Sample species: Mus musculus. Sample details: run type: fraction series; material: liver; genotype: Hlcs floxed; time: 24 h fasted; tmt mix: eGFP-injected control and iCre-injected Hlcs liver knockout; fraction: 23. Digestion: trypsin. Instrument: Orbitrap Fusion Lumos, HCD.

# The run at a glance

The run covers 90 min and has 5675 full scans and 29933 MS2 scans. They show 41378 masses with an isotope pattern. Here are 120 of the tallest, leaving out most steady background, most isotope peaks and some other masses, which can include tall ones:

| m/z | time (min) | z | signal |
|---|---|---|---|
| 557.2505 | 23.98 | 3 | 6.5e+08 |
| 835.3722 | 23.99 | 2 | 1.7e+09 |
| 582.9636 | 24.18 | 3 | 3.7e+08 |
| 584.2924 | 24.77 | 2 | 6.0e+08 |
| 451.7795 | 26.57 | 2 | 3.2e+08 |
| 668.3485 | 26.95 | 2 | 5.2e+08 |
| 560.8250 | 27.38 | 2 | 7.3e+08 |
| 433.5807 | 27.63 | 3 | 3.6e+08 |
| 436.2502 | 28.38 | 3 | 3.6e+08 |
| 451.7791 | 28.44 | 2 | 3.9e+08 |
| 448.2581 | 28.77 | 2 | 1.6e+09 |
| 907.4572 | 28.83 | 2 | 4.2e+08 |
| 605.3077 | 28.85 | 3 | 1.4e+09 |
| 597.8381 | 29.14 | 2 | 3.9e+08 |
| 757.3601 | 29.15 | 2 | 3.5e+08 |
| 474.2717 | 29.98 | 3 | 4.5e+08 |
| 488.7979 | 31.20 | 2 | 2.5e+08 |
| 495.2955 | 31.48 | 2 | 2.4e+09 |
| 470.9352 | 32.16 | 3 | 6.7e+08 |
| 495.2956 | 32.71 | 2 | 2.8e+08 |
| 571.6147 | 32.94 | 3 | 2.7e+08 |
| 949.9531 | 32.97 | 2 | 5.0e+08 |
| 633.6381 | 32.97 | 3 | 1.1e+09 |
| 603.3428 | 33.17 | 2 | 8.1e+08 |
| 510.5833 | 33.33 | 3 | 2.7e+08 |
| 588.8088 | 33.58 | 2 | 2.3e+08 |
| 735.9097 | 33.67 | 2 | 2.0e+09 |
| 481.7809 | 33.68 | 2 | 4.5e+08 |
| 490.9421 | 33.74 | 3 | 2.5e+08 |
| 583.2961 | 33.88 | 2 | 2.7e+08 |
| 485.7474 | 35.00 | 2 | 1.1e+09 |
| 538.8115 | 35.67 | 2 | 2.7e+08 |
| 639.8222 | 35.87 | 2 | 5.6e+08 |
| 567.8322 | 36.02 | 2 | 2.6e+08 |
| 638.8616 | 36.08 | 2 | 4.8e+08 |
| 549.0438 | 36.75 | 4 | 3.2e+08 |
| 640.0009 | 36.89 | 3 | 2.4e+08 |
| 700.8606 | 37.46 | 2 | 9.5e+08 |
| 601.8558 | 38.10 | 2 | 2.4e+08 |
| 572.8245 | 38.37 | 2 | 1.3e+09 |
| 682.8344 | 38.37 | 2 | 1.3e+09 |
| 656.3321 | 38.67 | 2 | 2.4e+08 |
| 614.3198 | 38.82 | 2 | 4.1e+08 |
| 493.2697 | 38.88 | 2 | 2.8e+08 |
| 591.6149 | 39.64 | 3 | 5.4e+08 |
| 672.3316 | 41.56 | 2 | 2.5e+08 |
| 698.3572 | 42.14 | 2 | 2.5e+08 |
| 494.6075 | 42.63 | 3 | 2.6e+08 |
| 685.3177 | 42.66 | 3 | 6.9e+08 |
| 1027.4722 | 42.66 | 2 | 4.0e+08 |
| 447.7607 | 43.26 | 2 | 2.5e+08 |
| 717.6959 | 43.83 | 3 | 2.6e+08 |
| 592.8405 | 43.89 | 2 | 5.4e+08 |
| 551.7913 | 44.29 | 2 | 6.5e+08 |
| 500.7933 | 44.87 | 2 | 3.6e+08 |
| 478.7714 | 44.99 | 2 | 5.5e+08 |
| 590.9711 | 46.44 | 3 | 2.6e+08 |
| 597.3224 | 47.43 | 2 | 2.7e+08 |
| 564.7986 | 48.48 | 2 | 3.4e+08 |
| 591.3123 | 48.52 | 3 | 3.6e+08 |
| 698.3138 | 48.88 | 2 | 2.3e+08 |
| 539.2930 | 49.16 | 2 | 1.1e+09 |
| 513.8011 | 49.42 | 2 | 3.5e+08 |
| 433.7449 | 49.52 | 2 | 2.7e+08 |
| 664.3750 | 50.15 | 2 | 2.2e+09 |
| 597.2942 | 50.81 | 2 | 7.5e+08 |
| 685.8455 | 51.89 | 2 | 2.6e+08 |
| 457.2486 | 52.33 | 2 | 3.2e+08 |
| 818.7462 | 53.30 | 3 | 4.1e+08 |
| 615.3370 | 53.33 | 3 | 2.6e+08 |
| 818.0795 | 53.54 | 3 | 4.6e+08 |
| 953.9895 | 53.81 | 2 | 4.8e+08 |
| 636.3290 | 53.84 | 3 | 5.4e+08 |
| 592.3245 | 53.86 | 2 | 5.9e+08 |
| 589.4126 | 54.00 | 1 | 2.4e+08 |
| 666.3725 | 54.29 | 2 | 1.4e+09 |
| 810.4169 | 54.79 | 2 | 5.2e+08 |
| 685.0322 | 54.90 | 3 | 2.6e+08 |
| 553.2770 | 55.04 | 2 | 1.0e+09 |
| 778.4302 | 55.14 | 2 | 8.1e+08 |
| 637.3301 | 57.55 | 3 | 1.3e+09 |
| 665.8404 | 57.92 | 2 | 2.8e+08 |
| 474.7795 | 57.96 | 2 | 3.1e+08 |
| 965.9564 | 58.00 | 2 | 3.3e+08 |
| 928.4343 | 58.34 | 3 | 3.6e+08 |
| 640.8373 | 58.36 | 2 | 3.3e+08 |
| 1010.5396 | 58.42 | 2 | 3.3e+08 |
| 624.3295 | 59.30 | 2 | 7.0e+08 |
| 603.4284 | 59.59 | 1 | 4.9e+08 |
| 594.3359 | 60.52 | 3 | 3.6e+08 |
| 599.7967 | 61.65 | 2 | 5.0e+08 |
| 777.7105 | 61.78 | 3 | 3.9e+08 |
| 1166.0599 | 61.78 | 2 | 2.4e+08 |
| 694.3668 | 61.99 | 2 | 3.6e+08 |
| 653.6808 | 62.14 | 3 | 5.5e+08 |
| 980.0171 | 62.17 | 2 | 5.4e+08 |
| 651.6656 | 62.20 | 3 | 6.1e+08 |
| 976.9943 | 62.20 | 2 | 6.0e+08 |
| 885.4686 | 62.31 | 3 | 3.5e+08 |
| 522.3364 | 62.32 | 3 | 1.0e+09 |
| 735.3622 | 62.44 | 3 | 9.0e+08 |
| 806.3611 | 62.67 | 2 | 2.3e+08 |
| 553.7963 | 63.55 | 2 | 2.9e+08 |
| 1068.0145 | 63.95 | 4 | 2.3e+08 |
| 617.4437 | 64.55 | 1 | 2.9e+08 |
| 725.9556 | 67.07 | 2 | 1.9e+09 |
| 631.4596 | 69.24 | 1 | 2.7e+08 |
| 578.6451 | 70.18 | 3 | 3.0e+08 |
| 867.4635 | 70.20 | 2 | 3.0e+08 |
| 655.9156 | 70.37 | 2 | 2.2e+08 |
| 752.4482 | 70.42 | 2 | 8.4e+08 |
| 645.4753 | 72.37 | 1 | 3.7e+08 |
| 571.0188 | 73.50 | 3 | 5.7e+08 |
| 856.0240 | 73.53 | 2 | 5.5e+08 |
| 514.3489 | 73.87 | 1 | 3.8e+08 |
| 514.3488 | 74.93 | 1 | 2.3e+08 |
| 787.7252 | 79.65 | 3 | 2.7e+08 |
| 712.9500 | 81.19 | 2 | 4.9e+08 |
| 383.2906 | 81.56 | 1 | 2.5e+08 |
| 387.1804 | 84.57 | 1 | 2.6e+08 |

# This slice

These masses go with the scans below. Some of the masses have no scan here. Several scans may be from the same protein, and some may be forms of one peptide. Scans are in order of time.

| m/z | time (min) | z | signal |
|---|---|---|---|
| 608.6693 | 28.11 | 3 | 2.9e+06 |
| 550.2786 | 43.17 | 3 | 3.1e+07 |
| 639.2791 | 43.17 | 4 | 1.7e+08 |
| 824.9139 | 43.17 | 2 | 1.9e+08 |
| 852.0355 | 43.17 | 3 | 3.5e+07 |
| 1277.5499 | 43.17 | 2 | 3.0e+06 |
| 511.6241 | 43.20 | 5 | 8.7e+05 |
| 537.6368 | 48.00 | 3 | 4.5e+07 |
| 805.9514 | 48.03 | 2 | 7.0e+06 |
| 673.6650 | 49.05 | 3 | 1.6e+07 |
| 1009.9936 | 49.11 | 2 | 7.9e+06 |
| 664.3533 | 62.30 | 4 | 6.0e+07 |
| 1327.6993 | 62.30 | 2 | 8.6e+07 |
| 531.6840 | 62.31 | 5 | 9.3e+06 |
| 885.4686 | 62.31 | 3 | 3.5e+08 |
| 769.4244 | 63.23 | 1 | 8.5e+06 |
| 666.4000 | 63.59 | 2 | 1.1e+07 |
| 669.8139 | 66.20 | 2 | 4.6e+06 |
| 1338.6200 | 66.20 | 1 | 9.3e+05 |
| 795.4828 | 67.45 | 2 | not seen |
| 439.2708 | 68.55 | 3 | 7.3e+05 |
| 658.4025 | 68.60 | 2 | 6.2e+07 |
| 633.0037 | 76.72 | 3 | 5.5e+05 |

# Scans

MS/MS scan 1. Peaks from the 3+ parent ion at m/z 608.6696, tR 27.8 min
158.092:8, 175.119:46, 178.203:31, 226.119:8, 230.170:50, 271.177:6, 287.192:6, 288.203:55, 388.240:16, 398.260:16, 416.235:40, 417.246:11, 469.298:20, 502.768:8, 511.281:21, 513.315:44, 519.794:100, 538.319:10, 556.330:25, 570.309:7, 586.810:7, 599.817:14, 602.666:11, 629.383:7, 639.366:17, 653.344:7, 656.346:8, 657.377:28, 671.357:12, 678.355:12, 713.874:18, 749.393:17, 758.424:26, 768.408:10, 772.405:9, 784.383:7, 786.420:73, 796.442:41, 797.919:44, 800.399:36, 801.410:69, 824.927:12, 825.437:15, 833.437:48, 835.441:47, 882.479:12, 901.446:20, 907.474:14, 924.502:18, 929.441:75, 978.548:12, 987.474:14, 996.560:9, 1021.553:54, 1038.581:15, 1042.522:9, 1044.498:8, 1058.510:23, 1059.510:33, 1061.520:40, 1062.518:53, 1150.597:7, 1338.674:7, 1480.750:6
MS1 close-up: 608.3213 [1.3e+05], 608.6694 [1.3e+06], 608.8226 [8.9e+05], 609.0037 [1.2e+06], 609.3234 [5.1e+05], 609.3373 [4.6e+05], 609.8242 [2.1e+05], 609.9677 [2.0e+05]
Proposed peptide: [+229.1629]-PAASTEPQGSRPALGR, 99%
Labelled peaks:
519.794: y10^2+
786.420: b6
1021.553: y10-NH3
230.170: tag ion
175.119: y1
513.315: y5
796.442: y8-NH3
657.377: b5
758.424: a6
556.330: b4
511.281: y10-NH3^2+
469.298: b3
713.874: y14^2+
924.502: y9-NH3
639.366: b5-H2O
749.393: y15^2+
398.260: b2
1038.581: y10
825.437: b15^2+
678.355: y13^2+
602.666: precursor-H2O^3+
768.408: b6-H2O
538.319: b4-H2O
226.119: internal PQ
158.092: y1-NH3
656.346: b11^2+
1338.674: y13-NH3
1150.597: y11-NH3
629.383: a5
1480.750: y15-NH3

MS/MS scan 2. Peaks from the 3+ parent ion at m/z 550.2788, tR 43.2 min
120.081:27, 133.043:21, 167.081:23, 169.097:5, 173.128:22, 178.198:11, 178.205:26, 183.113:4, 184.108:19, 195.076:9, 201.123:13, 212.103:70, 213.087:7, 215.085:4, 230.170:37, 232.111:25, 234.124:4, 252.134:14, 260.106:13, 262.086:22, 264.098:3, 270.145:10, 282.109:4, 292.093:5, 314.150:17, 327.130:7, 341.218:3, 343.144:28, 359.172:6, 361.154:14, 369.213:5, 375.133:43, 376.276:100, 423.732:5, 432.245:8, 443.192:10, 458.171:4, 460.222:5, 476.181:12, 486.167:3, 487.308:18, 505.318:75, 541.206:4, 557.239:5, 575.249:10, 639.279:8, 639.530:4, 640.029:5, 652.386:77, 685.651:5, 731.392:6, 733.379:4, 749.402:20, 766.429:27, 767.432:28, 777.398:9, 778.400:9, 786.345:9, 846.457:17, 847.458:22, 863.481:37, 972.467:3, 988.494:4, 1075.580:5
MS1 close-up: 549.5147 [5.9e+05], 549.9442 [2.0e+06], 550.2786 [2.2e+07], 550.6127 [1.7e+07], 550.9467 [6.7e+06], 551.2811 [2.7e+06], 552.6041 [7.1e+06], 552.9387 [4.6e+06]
Proposed peptide: VTC[+57.0215]VDPNPNFEK[+229.1629], 99%
Labelled peaks:
376.276: y1
652.386: y3
505.318: y2
212.103: internal PN
375.133: internal C[+57.0215]VD
863.481: y5
230.170: tag ion
343.144: b3-H2O
766.429: y4
120.081: imm F
232.111: internal C[+57.0215]V-CO
173.128: a2
262.086: internal TC[+57.0215]
133.043: imm C(cam)
749.402: y4-NH3
184.108: internal PN-CO
487.308: y2-H2O
846.457: y5-NH3
361.154: b3
201.123: b2
260.106: internal C[+57.0215]V
476.181: internal TC[+57.0215]VD
575.249: b5
786.345: b7
432.245: y5^2+
327.130: internal DPN
213.087: internal DP
359.172: internal PNF
557.239: b5-H2O
423.732: y5-NH3^2+
460.222: b4
183.113: b2-H2O

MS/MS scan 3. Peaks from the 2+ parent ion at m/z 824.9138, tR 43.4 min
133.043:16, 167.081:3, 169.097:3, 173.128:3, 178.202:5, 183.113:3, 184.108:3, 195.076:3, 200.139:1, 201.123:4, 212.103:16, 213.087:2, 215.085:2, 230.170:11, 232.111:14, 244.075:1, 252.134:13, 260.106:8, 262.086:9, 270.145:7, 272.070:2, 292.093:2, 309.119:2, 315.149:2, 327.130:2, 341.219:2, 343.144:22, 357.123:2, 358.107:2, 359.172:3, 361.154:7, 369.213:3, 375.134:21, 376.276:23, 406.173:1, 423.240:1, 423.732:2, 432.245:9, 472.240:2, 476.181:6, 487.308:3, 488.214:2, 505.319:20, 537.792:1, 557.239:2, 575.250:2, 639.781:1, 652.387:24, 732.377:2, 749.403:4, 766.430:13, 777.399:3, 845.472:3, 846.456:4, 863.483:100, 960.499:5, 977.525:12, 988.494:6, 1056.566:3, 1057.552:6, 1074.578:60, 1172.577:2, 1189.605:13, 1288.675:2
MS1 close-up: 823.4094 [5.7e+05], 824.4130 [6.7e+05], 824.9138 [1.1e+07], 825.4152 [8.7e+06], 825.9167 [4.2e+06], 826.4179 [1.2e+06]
The same neutral mass as scan 2, in a different charge state and at about the same time. Shared peaks include scan 2's b2, b3, b5, y1, y2, y3, y4 and y5.
Proposed peptide: VTC[+57.0215]VDPNPNFEK[+229.1629], 99%
Labelled peaks:
863.483: y5
1074.578: y7
652.387: y3
376.276: y1
343.144: b3-H2O
375.134: internal C[+57.0215]VD
505.319: y2
212.103: internal PN
133.043: imm C(cam)
232.111: internal C[+57.0215]V-CO
766.430: y4
1189.605: y8
977.525: y6
230.170: tag ion
262.086: internal TC[+57.0215]
260.106: internal C[+57.0215]V
361.154: b3
1057.552: y7-NH3
476.181: internal TC[+57.0215]VD
960.499: y6-NH3
749.403: y4-NH3
846.456: y5-NH3
201.123: b2
845.472: y5-H2O
173.128: a2
359.172: internal PNF
184.108: internal PN-CO
487.308: y2-H2O
183.113: b2-H2O
1056.566: y7-H2O
1172.577: y8-NH3
1288.675: y9
575.250: b5
327.130: internal DPN
488.214: internal PNFE
213.087: internal DP
557.239: b5-H2O
537.792: y7^2+
244.075: internal TC[+57.0215]-H2O

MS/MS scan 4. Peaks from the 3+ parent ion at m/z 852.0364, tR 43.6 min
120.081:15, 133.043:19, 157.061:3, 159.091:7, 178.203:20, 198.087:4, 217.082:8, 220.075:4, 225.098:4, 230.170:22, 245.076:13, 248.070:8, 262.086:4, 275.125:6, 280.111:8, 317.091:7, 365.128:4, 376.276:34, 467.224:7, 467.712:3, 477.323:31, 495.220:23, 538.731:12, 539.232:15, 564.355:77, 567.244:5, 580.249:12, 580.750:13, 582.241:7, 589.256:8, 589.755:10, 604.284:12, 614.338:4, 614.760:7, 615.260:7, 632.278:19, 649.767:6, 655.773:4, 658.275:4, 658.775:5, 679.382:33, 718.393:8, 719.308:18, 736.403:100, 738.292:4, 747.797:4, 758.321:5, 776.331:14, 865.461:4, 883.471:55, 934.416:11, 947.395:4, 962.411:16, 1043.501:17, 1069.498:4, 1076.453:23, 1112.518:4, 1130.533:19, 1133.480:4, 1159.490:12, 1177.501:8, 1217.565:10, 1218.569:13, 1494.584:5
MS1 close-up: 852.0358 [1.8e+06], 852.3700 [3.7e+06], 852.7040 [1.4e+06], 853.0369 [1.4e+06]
Proposed peptide: DELHHSGWNTC[+57.0215]SSC[+57.0215]FGDSTK[+229.1629], 99%
Labelled peaks:
736.403: y5
564.355: y3
883.471: y6
376.276: y1
679.382: y4
477.323: y2
1076.453: b9
495.220: b4
230.170: tag ion
133.043: imm C(cam)
1130.533: y8
632.278: b5
719.308: b6
1043.501: y7
962.411: b8
120.081: imm F
539.232: b9^2+ M+1
776.331: b7
580.750: b10-H2O^2+ M+1
245.076: b2
1218.569: y9 M+1
580.249: b10-H2O^2+
1159.490: b10-H2O
604.284: a5
538.731: b9^2+
934.416: a8
589.755: b10^2+ M+1
1217.565: y9
1177.501: b10
718.393: y5-H2O
589.256: b10^2+
248.070: internal C[+57.0215]S
217.082: a2
467.224: a4
159.091: imm W
275.125: internal HH
758.321: b7-H2O
225.098: internal HS
865.461: y6-H2O
220.075: internal C[+57.0215]S-CO
1112.518: y8-H2O
262.086: internal TC[+57.0215]
365.128: internal C[+57.0215]FG

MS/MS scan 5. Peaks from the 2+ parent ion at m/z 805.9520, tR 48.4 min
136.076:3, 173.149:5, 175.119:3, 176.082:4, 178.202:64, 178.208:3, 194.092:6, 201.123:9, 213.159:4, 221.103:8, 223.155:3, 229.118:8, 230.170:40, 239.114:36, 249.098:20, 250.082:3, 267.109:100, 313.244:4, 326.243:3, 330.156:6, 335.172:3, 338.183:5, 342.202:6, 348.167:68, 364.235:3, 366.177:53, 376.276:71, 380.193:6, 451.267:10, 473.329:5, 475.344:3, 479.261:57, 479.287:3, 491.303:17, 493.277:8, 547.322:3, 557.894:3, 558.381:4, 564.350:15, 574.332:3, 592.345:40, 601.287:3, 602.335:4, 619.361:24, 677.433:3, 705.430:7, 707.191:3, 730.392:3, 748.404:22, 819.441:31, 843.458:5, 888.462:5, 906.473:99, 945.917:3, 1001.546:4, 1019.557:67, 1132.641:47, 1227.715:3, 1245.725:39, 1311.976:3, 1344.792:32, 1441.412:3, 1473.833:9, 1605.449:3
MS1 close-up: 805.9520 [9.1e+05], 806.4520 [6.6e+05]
Proposed peptide: HEVLLISAEQDK[+229.1629], 99%
Labelled peaks:
267.109: b2
906.473: y6
376.276: y1
348.167: b3-H2O
1019.557: y7
479.261: b4
366.177: b3
1132.641: y8
230.170: tag ion
592.345: b5
1245.725: y9
239.114: a2
1344.792: y10
819.441: y5
619.361: y3
748.404: y4
249.098: b2-H2O
491.303: y2
564.350: a5
451.267: a4
1473.833: y11
201.123: internal IS
229.118: internal EV
705.430: b6
342.202: internal EVL
888.462: y6-H2O
338.183: a3
213.159: internal VL
1001.546: y7-H2O
602.335: y3-NH3
1227.715: y9-H2O
677.433: a6
730.392: y4-H2O
574.332: b5-H2O
326.243: internal VLL

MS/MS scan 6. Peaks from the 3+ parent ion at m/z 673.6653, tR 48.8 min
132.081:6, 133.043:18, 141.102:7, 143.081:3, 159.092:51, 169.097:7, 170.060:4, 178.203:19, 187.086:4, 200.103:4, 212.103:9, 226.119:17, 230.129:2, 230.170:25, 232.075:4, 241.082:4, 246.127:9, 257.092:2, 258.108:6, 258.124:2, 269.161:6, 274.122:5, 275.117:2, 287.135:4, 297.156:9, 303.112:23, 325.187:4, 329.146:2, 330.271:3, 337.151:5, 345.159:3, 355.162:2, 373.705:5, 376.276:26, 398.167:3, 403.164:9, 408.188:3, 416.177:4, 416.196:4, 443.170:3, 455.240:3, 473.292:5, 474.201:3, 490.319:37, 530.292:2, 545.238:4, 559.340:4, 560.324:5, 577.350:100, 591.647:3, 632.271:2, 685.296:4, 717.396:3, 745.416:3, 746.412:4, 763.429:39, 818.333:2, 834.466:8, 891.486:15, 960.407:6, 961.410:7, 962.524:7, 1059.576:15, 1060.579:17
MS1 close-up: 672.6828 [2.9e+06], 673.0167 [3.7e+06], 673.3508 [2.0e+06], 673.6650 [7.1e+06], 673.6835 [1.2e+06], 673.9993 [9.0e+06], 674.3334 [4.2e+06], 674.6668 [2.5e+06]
Proposed peptide: AAC[+57.0215]LESAQEPAGAWSNK[+229.1629], 99%
Labelled peaks:
577.350: y3
159.092: imm W
763.429: y4
490.319: y2
376.276: y1
230.170: tag ion
303.112: b3
133.043: imm C(cam)
226.119: internal PAG
1060.579: y8 M+1
891.486: y6
1059.576: y8
297.156: internal PAGA
403.164: internal C[+57.0215]LE
246.127: internal C[+57.0215]L-CO
834.466: y5
962.524: y7
961.410: b9 M+1
141.102: internal PA-CO
169.097: internal PA
960.407: b9
258.108: internal QE
337.151: internal QEP-H2O
373.705: y4-NH3^2+
274.122: internal C[+57.0215]L
560.324: y3-NH3
473.292: y2-NH3
232.075: internal AC[+57.0215]
545.238: b5
559.340: y3-H2O
416.177: internal ESAQ
685.296: b7-H2O
287.135: internal SAQ
416.196: b4
200.103: internal AQ
345.159: internal AC[+57.0215]L
143.081: b2
474.201: internal AC[+57.0215]LE
745.416: y4-H2O
275.117: a3
329.146: internal AQE
530.292: y8^2+
258.124: internal AW
355.162: internal QEP
632.271: b6
230.129: internal AW-CO

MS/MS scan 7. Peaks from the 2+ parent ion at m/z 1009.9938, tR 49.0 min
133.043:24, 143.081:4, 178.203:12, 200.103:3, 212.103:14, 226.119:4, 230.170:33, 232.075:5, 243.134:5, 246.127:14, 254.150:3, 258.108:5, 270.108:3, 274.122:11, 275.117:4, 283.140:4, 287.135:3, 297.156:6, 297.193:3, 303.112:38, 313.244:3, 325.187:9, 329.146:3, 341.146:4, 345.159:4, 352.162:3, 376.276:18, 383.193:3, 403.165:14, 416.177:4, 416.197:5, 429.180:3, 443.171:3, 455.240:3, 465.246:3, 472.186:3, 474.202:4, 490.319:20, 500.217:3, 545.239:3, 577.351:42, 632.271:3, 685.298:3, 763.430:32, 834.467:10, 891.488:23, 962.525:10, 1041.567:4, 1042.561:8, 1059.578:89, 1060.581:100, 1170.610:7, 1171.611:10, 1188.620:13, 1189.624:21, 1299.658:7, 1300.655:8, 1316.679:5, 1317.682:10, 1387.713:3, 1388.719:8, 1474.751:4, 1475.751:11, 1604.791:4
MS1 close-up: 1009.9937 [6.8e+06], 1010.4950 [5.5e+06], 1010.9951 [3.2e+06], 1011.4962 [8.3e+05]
The same neutral mass as scan 6, in a different charge state and at about the same time. The peaks in common include scan 6's y1, y2, y3, y4, y5, y6, y7 and y8.
Proposed peptide: AAC[+57.0215]LESAQEPAGAWSNK[+229.1629], 99%
Labelled peaks:
1060.581: y8 M+1
1059.578: y8
577.351: y3
303.112: b3
230.170: tag ion
763.430: y4
133.043: imm C(cam)
891.488: y6
490.319: y2
376.276: y1
246.127: internal C[+57.0215]L-CO
403.165: internal C[+57.0215]LE
1188.620: y9
274.122: internal C[+57.0215]L
962.525: y7
1171.611: y9-H2O M+1
834.467: y5
1042.561: y8-NH3
1300.655: y10-NH3 M+1
1170.610: y9-H2O
1299.658: y10-NH3
297.156: internal PAGA
232.075: internal AC[+57.0215]
1316.679: y10
416.197: b4
243.134: internal LE
258.108: internal QE
226.119: internal PAG
275.117: a3
474.202: internal AC[+57.0215]LE
1041.567: y8-H2O
345.159: internal AC[+57.0215]L
416.177: internal ESAQ
1474.751: y12
143.081: b2
545.239: b5
1387.713: y11
685.298: b7-H2O
200.103: internal AQ
287.135: internal SAQ
632.271: b6
329.146: internal AQE

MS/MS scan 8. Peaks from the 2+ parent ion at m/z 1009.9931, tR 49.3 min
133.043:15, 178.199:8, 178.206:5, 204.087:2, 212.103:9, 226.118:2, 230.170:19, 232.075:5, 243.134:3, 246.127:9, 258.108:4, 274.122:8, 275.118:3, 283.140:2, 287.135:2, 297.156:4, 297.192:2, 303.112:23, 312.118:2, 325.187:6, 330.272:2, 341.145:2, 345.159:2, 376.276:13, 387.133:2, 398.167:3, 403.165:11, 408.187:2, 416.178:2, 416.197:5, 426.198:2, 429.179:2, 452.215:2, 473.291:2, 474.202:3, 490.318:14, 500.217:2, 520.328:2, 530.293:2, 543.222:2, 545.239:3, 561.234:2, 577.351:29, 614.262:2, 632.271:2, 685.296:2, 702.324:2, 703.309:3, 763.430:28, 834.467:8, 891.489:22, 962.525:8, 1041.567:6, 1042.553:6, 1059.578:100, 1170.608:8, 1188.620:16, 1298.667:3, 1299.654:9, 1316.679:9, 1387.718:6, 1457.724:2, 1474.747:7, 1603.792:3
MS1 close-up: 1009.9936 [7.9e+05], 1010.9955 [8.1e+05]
The same precursor as scan 7 and at about the same time. Shared peaks include that scan's y5, y6, y7, y8, y9, y10, y11 and y12.
Proposed peptide: AAC[+57.0215]LESAQEPAGAWSNK[+229.1629], 99%
Labelled peaks:
1059.578: y8
577.351: y3
763.430: y4
303.112: b3
891.489: y6
230.170: tag ion
1188.620: y9
133.043: imm C(cam)
490.318: y2
376.276: y1
403.165: internal C[+57.0215]LE
1316.679: y10
246.127: internal C[+57.0215]L-CO
1299.654: y10-NH3
1170.608: y9-H2O
962.525: y7
834.467: y5
274.122: internal C[+57.0215]L
1474.747: y12
1387.718: y11
1041.567: y8-H2O
1042.553: y8-NH3
416.197: b4
232.075: internal AC[+57.0215]
258.108: internal QE
297.156: internal PAGA
474.202: internal AC[+57.0215]LE
1603.792: y13
275.118: a3
545.239: b5
1298.667: y10-H2O
243.134: internal LE
703.309: b7
287.135: internal SAQ
632.271: b6
685.296: b7-H2O
226.118: internal PAG
416.178: internal ESAQ
426.198: internal AQEP
473.291: y2-NH3
614.262: b6-H2O
530.293: y8^2+
345.159: internal AC[+57.0215]L
1457.724: y12-NH3

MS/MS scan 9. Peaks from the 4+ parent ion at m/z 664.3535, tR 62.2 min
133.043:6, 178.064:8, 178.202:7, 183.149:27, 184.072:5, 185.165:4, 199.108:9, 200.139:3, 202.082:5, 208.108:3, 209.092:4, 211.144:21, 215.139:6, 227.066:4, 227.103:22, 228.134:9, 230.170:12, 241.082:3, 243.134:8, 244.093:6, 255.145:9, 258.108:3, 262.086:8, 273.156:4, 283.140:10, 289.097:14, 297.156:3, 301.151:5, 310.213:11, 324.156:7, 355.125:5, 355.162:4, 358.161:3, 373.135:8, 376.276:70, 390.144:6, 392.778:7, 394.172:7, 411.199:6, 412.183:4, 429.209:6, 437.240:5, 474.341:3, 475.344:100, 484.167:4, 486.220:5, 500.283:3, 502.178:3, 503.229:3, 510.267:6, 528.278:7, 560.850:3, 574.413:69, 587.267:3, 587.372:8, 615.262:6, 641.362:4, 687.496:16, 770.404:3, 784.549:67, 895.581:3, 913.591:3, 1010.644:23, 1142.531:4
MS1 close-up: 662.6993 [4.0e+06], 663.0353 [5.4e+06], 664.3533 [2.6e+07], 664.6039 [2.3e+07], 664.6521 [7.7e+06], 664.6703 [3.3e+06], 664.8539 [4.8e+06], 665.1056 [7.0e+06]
Proposed peptide: GGSVQVLEDQELTC[+57.0215]QPEPLVVK[+229.1629], 99%
Labelled peaks:
475.344: y2
376.276: y1
574.413: y3
784.549: y5
183.149: internal PL-CO
1010.644: y7
227.103: internal PE
211.144: internal PL
687.496: y4
289.097: internal C[+57.0215]Q
230.170: tag ion
310.213: internal PLV
283.140: b4-H2O
199.108: internal PE-CO
228.134: internal VQ
262.086: internal TC[+57.0215]
373.135: internal EDQ
243.134: internal LE
392.778: y5^2+
528.278: b6
324.156: internal PEP
244.093: internal DQ
510.267: b6-H2O
215.139: internal LT
390.144: internal TC[+57.0215]Q
429.209: b5
133.043: imm C(cam)
411.199: b5-H2O
355.125: internal EDQ-H2O
486.220: internal LEDQ
301.151: b4
184.072: b3-H2O
202.082: b3
437.240: internal PEPL
1142.531: b11
641.362: b7
412.183: b5-NH3
273.156: a4
355.162: internal QPE
209.092: internal PE-H2O
770.404: b8
258.108: internal QE
502.178: internal EDQE
200.139: internal VQ-CO
358.161: internal LED
913.591: y6
560.850: y8-H2O^2+
895.581: y6-H2O
503.229: internal LTC[+57.0215]Q
500.283: a6

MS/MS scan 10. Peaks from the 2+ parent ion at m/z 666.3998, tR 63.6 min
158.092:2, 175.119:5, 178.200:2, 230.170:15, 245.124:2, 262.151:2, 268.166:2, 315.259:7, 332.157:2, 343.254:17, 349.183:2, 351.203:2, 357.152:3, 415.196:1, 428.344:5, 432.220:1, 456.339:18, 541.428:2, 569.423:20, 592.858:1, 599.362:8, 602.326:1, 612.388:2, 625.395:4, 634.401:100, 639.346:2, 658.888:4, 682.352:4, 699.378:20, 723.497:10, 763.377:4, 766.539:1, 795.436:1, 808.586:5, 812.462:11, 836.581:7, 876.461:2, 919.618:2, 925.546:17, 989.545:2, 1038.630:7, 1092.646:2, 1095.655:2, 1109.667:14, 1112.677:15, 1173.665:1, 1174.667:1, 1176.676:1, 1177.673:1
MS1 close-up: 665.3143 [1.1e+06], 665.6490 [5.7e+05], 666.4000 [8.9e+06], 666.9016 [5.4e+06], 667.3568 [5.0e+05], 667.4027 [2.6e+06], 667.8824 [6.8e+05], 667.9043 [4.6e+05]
Proposed peptide: [+229.1629]-LILPGLM[+15.9949]SSR, 99%
Labelled peaks:
634.401: precursor-CH4SO^2+
569.423: b3
699.378: y7-CH4SO
456.339: b2
925.546: y9-CH4SO
343.254: b1
230.170: tag ion
812.462: y8-CH4SO
723.497: b5
315.259: a1
836.581: b6
428.344: a2
808.586: a6
175.119: y1
763.377: y7
349.183: y3
245.124: y2-NH3
541.428: a3
919.618: b7-CH4SO
262.151: y2
989.545: y9
158.092: y1-NH3
876.461: y8
332.157: y3-NH3
268.166: internal LPG
602.326: y6-CH4SO
432.220: y4-CH4SO

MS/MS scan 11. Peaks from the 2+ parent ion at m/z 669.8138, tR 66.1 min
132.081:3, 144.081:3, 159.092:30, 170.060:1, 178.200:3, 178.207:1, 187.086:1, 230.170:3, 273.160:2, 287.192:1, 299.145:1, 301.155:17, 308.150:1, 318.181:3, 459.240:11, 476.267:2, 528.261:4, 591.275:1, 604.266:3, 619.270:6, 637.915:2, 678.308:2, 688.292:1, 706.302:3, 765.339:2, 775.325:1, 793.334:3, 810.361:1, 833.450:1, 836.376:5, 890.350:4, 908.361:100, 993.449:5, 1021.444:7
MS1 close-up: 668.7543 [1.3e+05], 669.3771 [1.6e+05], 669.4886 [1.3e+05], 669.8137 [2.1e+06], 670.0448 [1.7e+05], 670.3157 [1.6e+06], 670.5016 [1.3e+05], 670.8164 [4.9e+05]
Proposed peptide: [+229.1629]-GGDC[+57.0215]SSDIWI, 99%
Labelled peaks:
908.361: b7
159.092: imm W
459.240: b3
1021.444: b8
619.270: b4
993.449: a8
890.350: b7-H2O
318.181: y2
706.302: b5
793.334: b6
230.170: tag ion
765.339: a6
678.308: a5
775.325: b6-H2O
688.292: b5-H2O
591.275: a4
287.192: b1

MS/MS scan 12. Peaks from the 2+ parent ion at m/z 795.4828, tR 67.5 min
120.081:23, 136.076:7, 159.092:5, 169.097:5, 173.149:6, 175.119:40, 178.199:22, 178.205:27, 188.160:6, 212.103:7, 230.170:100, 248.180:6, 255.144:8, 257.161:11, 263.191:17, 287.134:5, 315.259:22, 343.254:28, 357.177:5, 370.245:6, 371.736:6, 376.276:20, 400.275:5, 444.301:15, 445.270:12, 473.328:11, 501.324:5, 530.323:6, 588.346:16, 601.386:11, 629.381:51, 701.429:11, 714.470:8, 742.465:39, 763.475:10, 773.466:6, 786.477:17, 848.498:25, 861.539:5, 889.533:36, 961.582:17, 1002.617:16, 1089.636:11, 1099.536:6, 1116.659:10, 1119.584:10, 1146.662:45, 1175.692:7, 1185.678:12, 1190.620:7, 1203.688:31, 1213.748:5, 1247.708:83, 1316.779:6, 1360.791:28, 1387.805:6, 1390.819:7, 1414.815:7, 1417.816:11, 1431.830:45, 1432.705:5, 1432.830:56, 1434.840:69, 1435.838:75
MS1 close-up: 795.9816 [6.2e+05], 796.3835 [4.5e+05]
Proposed peptide: [+229.1629]-LTGQIFLGGSIVR, 99%
Labelled peaks:
230.170: tag ion
1247.708: y12
629.381: b4
1146.662: y11
175.119: y1
742.465: b5
889.533: b6
1203.688: b10
343.254: b1
848.498: y8
120.081: imm F
315.259: a1
961.582: y9
786.477: precursor-H2O^2+
1002.617: b7
588.346: y6
444.301: b2
1185.678: b10-H2O
701.429: y7
257.161: y2-NH3
473.328: a3
601.386: a4
1089.636: y10
1116.659: b9
714.470: a5
1175.692: a10
1316.779: b11
370.245: y3-NH3
501.324: b3
861.539: a6
287.134: internal TGQ

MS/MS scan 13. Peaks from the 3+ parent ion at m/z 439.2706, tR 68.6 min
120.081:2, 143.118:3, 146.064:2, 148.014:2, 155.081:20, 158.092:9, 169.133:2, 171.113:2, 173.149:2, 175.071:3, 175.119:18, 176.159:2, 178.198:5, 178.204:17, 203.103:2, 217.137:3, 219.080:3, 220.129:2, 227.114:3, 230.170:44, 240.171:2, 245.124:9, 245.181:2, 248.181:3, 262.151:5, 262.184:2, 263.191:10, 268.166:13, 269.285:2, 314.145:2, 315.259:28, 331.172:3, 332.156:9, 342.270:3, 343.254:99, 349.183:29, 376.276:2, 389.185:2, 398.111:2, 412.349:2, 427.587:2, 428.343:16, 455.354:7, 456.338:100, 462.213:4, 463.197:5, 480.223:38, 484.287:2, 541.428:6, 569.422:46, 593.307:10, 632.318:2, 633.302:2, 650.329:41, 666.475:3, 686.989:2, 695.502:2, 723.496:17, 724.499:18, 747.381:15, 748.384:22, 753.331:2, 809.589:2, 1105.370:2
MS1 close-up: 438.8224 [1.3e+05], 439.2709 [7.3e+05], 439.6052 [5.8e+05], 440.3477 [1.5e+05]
Relative to scan 10, the neutral mass is about 16.00 Da lighter. The peaks in common include scan 10's b1, b2, b3, b5, y1, y2 and y3. Shifted by that mass: scan 10's y7 to 747.381.
Proposed peptide: [+229.1629]-LILPGLMSSR, 99%
Labelled peaks:
456.338: b2
343.254: b1
569.422: b3
230.170: tag ion
650.329: y6
480.223: y4
349.183: y3
315.259: a1
155.081: internal PG
175.119: y1
723.496: b5
428.343: a2
747.381: y7
268.166: internal LPG
593.307: y5
332.156: y3-NH3
245.124: y2-NH3
158.092: y1-NH3
541.428: a3
262.151: y2
463.197: y4-NH3
462.213: y4-H2O
219.080: internal MS
175.071: internal SS
331.172: y3-H2O
143.118: internal GL-CO
666.475: b4
632.318: y6-H2O
633.302: y6-NH3
695.502: a5
389.185: internal GLMS
171.113: internal GL

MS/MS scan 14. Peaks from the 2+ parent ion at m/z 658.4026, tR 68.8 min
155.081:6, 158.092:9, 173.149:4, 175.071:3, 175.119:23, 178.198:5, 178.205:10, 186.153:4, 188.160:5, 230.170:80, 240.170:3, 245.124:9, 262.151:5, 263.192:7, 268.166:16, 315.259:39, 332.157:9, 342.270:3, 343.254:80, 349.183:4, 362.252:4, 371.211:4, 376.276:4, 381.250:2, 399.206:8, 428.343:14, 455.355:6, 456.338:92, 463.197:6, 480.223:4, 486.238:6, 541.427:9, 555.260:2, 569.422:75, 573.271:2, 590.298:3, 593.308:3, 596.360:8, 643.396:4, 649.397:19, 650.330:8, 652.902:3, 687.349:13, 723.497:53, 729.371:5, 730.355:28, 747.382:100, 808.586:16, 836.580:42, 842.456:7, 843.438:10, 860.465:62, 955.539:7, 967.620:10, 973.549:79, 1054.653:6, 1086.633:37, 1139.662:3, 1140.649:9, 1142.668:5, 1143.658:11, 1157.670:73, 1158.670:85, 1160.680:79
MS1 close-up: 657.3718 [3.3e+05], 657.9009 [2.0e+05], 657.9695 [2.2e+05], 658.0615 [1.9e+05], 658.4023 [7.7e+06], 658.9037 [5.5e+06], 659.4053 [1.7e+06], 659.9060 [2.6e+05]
The same neutral mass as scan 13, at another charge and at about the same time. The peaks in common include scan 13's b5, y1, y2, y3, y4, y5, y6 and y7.
Proposed peptide: [+229.1629]-LILPGLMSSR, 99%
Labelled peaks:
747.382: y7
456.338: b2
230.170: tag ion
343.254: b1
973.549: y9
569.422: b3
860.465: y8
723.497: b5
836.580: b6
315.259: a1
730.355: y7-NH3
175.119: y1
649.397: precursor-H2O^2+
268.166: internal LPG
808.586: a6
428.343: a2
967.620: b7
843.438: y8-NH3
245.124: y2-NH3
332.157: y3-NH3
541.427: a3
158.092: y1-NH3
650.330: y6
399.206: internal PGLM
842.456: y8-H2O
955.539: y9-H2O
1054.653: b8
155.081: internal PG
463.197: y4-NH3
486.238: internal PGLMS
729.371: y7-H2O
262.151: y2
480.223: y4
349.183: y3
593.308: y5
175.071: internal SS
573.271: internal PGLMSS
381.250: internal ILPG

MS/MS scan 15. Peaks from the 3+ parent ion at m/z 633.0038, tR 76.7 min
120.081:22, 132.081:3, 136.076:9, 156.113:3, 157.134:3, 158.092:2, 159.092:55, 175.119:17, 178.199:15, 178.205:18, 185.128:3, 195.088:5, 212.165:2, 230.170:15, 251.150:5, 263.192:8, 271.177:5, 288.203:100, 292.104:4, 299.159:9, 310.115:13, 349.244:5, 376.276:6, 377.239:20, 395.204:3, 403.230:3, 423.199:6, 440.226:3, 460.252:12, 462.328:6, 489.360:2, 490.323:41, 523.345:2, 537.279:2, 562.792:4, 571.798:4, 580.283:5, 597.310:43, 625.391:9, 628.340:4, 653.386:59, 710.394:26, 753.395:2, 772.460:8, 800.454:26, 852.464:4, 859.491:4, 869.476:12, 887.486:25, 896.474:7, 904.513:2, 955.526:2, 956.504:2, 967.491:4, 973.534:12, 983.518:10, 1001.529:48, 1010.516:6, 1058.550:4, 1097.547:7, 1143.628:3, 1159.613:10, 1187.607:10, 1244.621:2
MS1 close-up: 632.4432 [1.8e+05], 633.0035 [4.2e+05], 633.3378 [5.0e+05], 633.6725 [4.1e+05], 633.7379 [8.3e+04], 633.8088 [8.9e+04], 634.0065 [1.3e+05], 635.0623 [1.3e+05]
Proposed peptide: [+229.1629]-FLYFSNWLHGDIR, 99%
Labelled peaks:
288.203: y2
653.386: b3
159.092: imm W
1001.529: b6
597.310: y5
490.323: b2
800.454: b4
710.394: y6
887.486: b5
120.081: imm F
377.239: b1
175.119: y1
230.170: tag ion
310.115: internal HGD
869.476: b5-H2O
460.252: y4
973.534: a6
1187.607: b7
1159.613: a7
983.518: b6-H2O
625.391: a3
299.159: y5^2+
136.076: imm Y
772.460: a4
896.474: y7
1097.547: y9
423.199: internal LHGD
462.328: a2
1010.516: y8
349.244: a1
251.150: internal LH
580.283: y5-NH3
271.177: y2-NH3
195.088: internal HG
859.491: a5
403.230: y3
440.226: y7-NH3^2+
158.092: y1-NH3
1244.621: y10

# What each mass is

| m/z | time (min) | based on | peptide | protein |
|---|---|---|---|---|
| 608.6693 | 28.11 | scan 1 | [+229.1629]-PAASTEPQGSRPALGR | Stard10 |
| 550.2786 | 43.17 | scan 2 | VTC[+57.0215]VDPNPNFEK[+229.1629] | Tmt1b |
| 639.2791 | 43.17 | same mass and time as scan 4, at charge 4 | DELHHSGWNTC[+57.0215]SSC[+57.0215]FGDSTK[+229.1629] | Selenbp2 (or a close relative) |
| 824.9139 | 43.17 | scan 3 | VTC[+57.0215]VDPNPNFEK[+229.1629] | Tmt1b |
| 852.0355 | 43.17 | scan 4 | DELHHSGWNTC[+57.0215]SSC[+57.0215]FGDSTK[+229.1629] | Selenbp2 (or a close relative) |
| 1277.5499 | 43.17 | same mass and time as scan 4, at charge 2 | DELHHSGWNTC[+57.0215]SSC[+57.0215]FGDSTK[+229.1629] | Selenbp2 (or a close relative) |
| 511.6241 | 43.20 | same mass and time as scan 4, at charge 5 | DELHHSGWNTC[+57.0215]SSC[+57.0215]FGDSTK[+229.1629] | Selenbp2 (or a close relative) |
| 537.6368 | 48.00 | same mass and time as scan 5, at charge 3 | HEVLLISAEQDK[+229.1629] | Hdlbp |
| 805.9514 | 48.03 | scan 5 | HEVLLISAEQDK[+229.1629] | Hdlbp |
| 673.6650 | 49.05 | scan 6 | AAC[+57.0215]LESAQEPAGAWSNK[+229.1629] | Hdlbp |
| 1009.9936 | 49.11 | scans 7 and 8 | AAC[+57.0215]LESAQEPAGAWSNK[+229.1629] | Hdlbp |
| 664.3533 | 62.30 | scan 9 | GGSVQVLEDQELTC[+57.0215]QPEPLVVK[+229.1629] | Selenbp2 (or a close relative) |
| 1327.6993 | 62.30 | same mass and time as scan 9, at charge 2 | GGSVQVLEDQELTC[+57.0215]QPEPLVVK[+229.1629] | Selenbp2 (or a close relative) |
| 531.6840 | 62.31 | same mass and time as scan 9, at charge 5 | GGSVQVLEDQELTC[+57.0215]QPEPLVVK[+229.1629] | Selenbp2 (or a close relative) |
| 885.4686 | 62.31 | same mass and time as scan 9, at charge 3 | GGSVQVLEDQELTC[+57.0215]QPEPLVVK[+229.1629] | Selenbp2 (or a close relative) |
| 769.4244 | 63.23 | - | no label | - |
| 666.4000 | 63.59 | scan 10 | [+229.1629]-LILPGLM[+15.9949]SSR | a variant or close relative of Selenbp2 |
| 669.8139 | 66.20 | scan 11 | [+229.1629]-GGDC[+57.0215]SSDIWI | Selenbp2 (or a close relative) |
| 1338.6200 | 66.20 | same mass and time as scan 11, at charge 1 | [+229.1629]-GGDC[+57.0215]SSDIWI | Selenbp2 (or a close relative) |
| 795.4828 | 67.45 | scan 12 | [+229.1629]-LTGQIFLGGSIVR | Selenbp2 |
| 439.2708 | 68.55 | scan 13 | [+229.1629]-LILPGLMSSR | a variant or close relative of Selenbp2 |
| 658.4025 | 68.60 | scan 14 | [+229.1629]-LILPGLMSSR | a variant or close relative of Selenbp2 |
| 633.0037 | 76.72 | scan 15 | [+229.1629]-FLYFSNWLHGDIR | Selenbp2 (or a close relative) |

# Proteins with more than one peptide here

- Scans 4, 9, 10, 11, 12, 13, 14 and 15: 6 peptides of Selenium-binding protein 2 (Selenbp2, Q63836) or of its close relatives.
- Scans 5, 6, 7 and 8: 2 peptides of Vigilin (Hdlbp, Q8VDJ3). These scans cover residues 51-67 and 210-221 of its 1268 residues.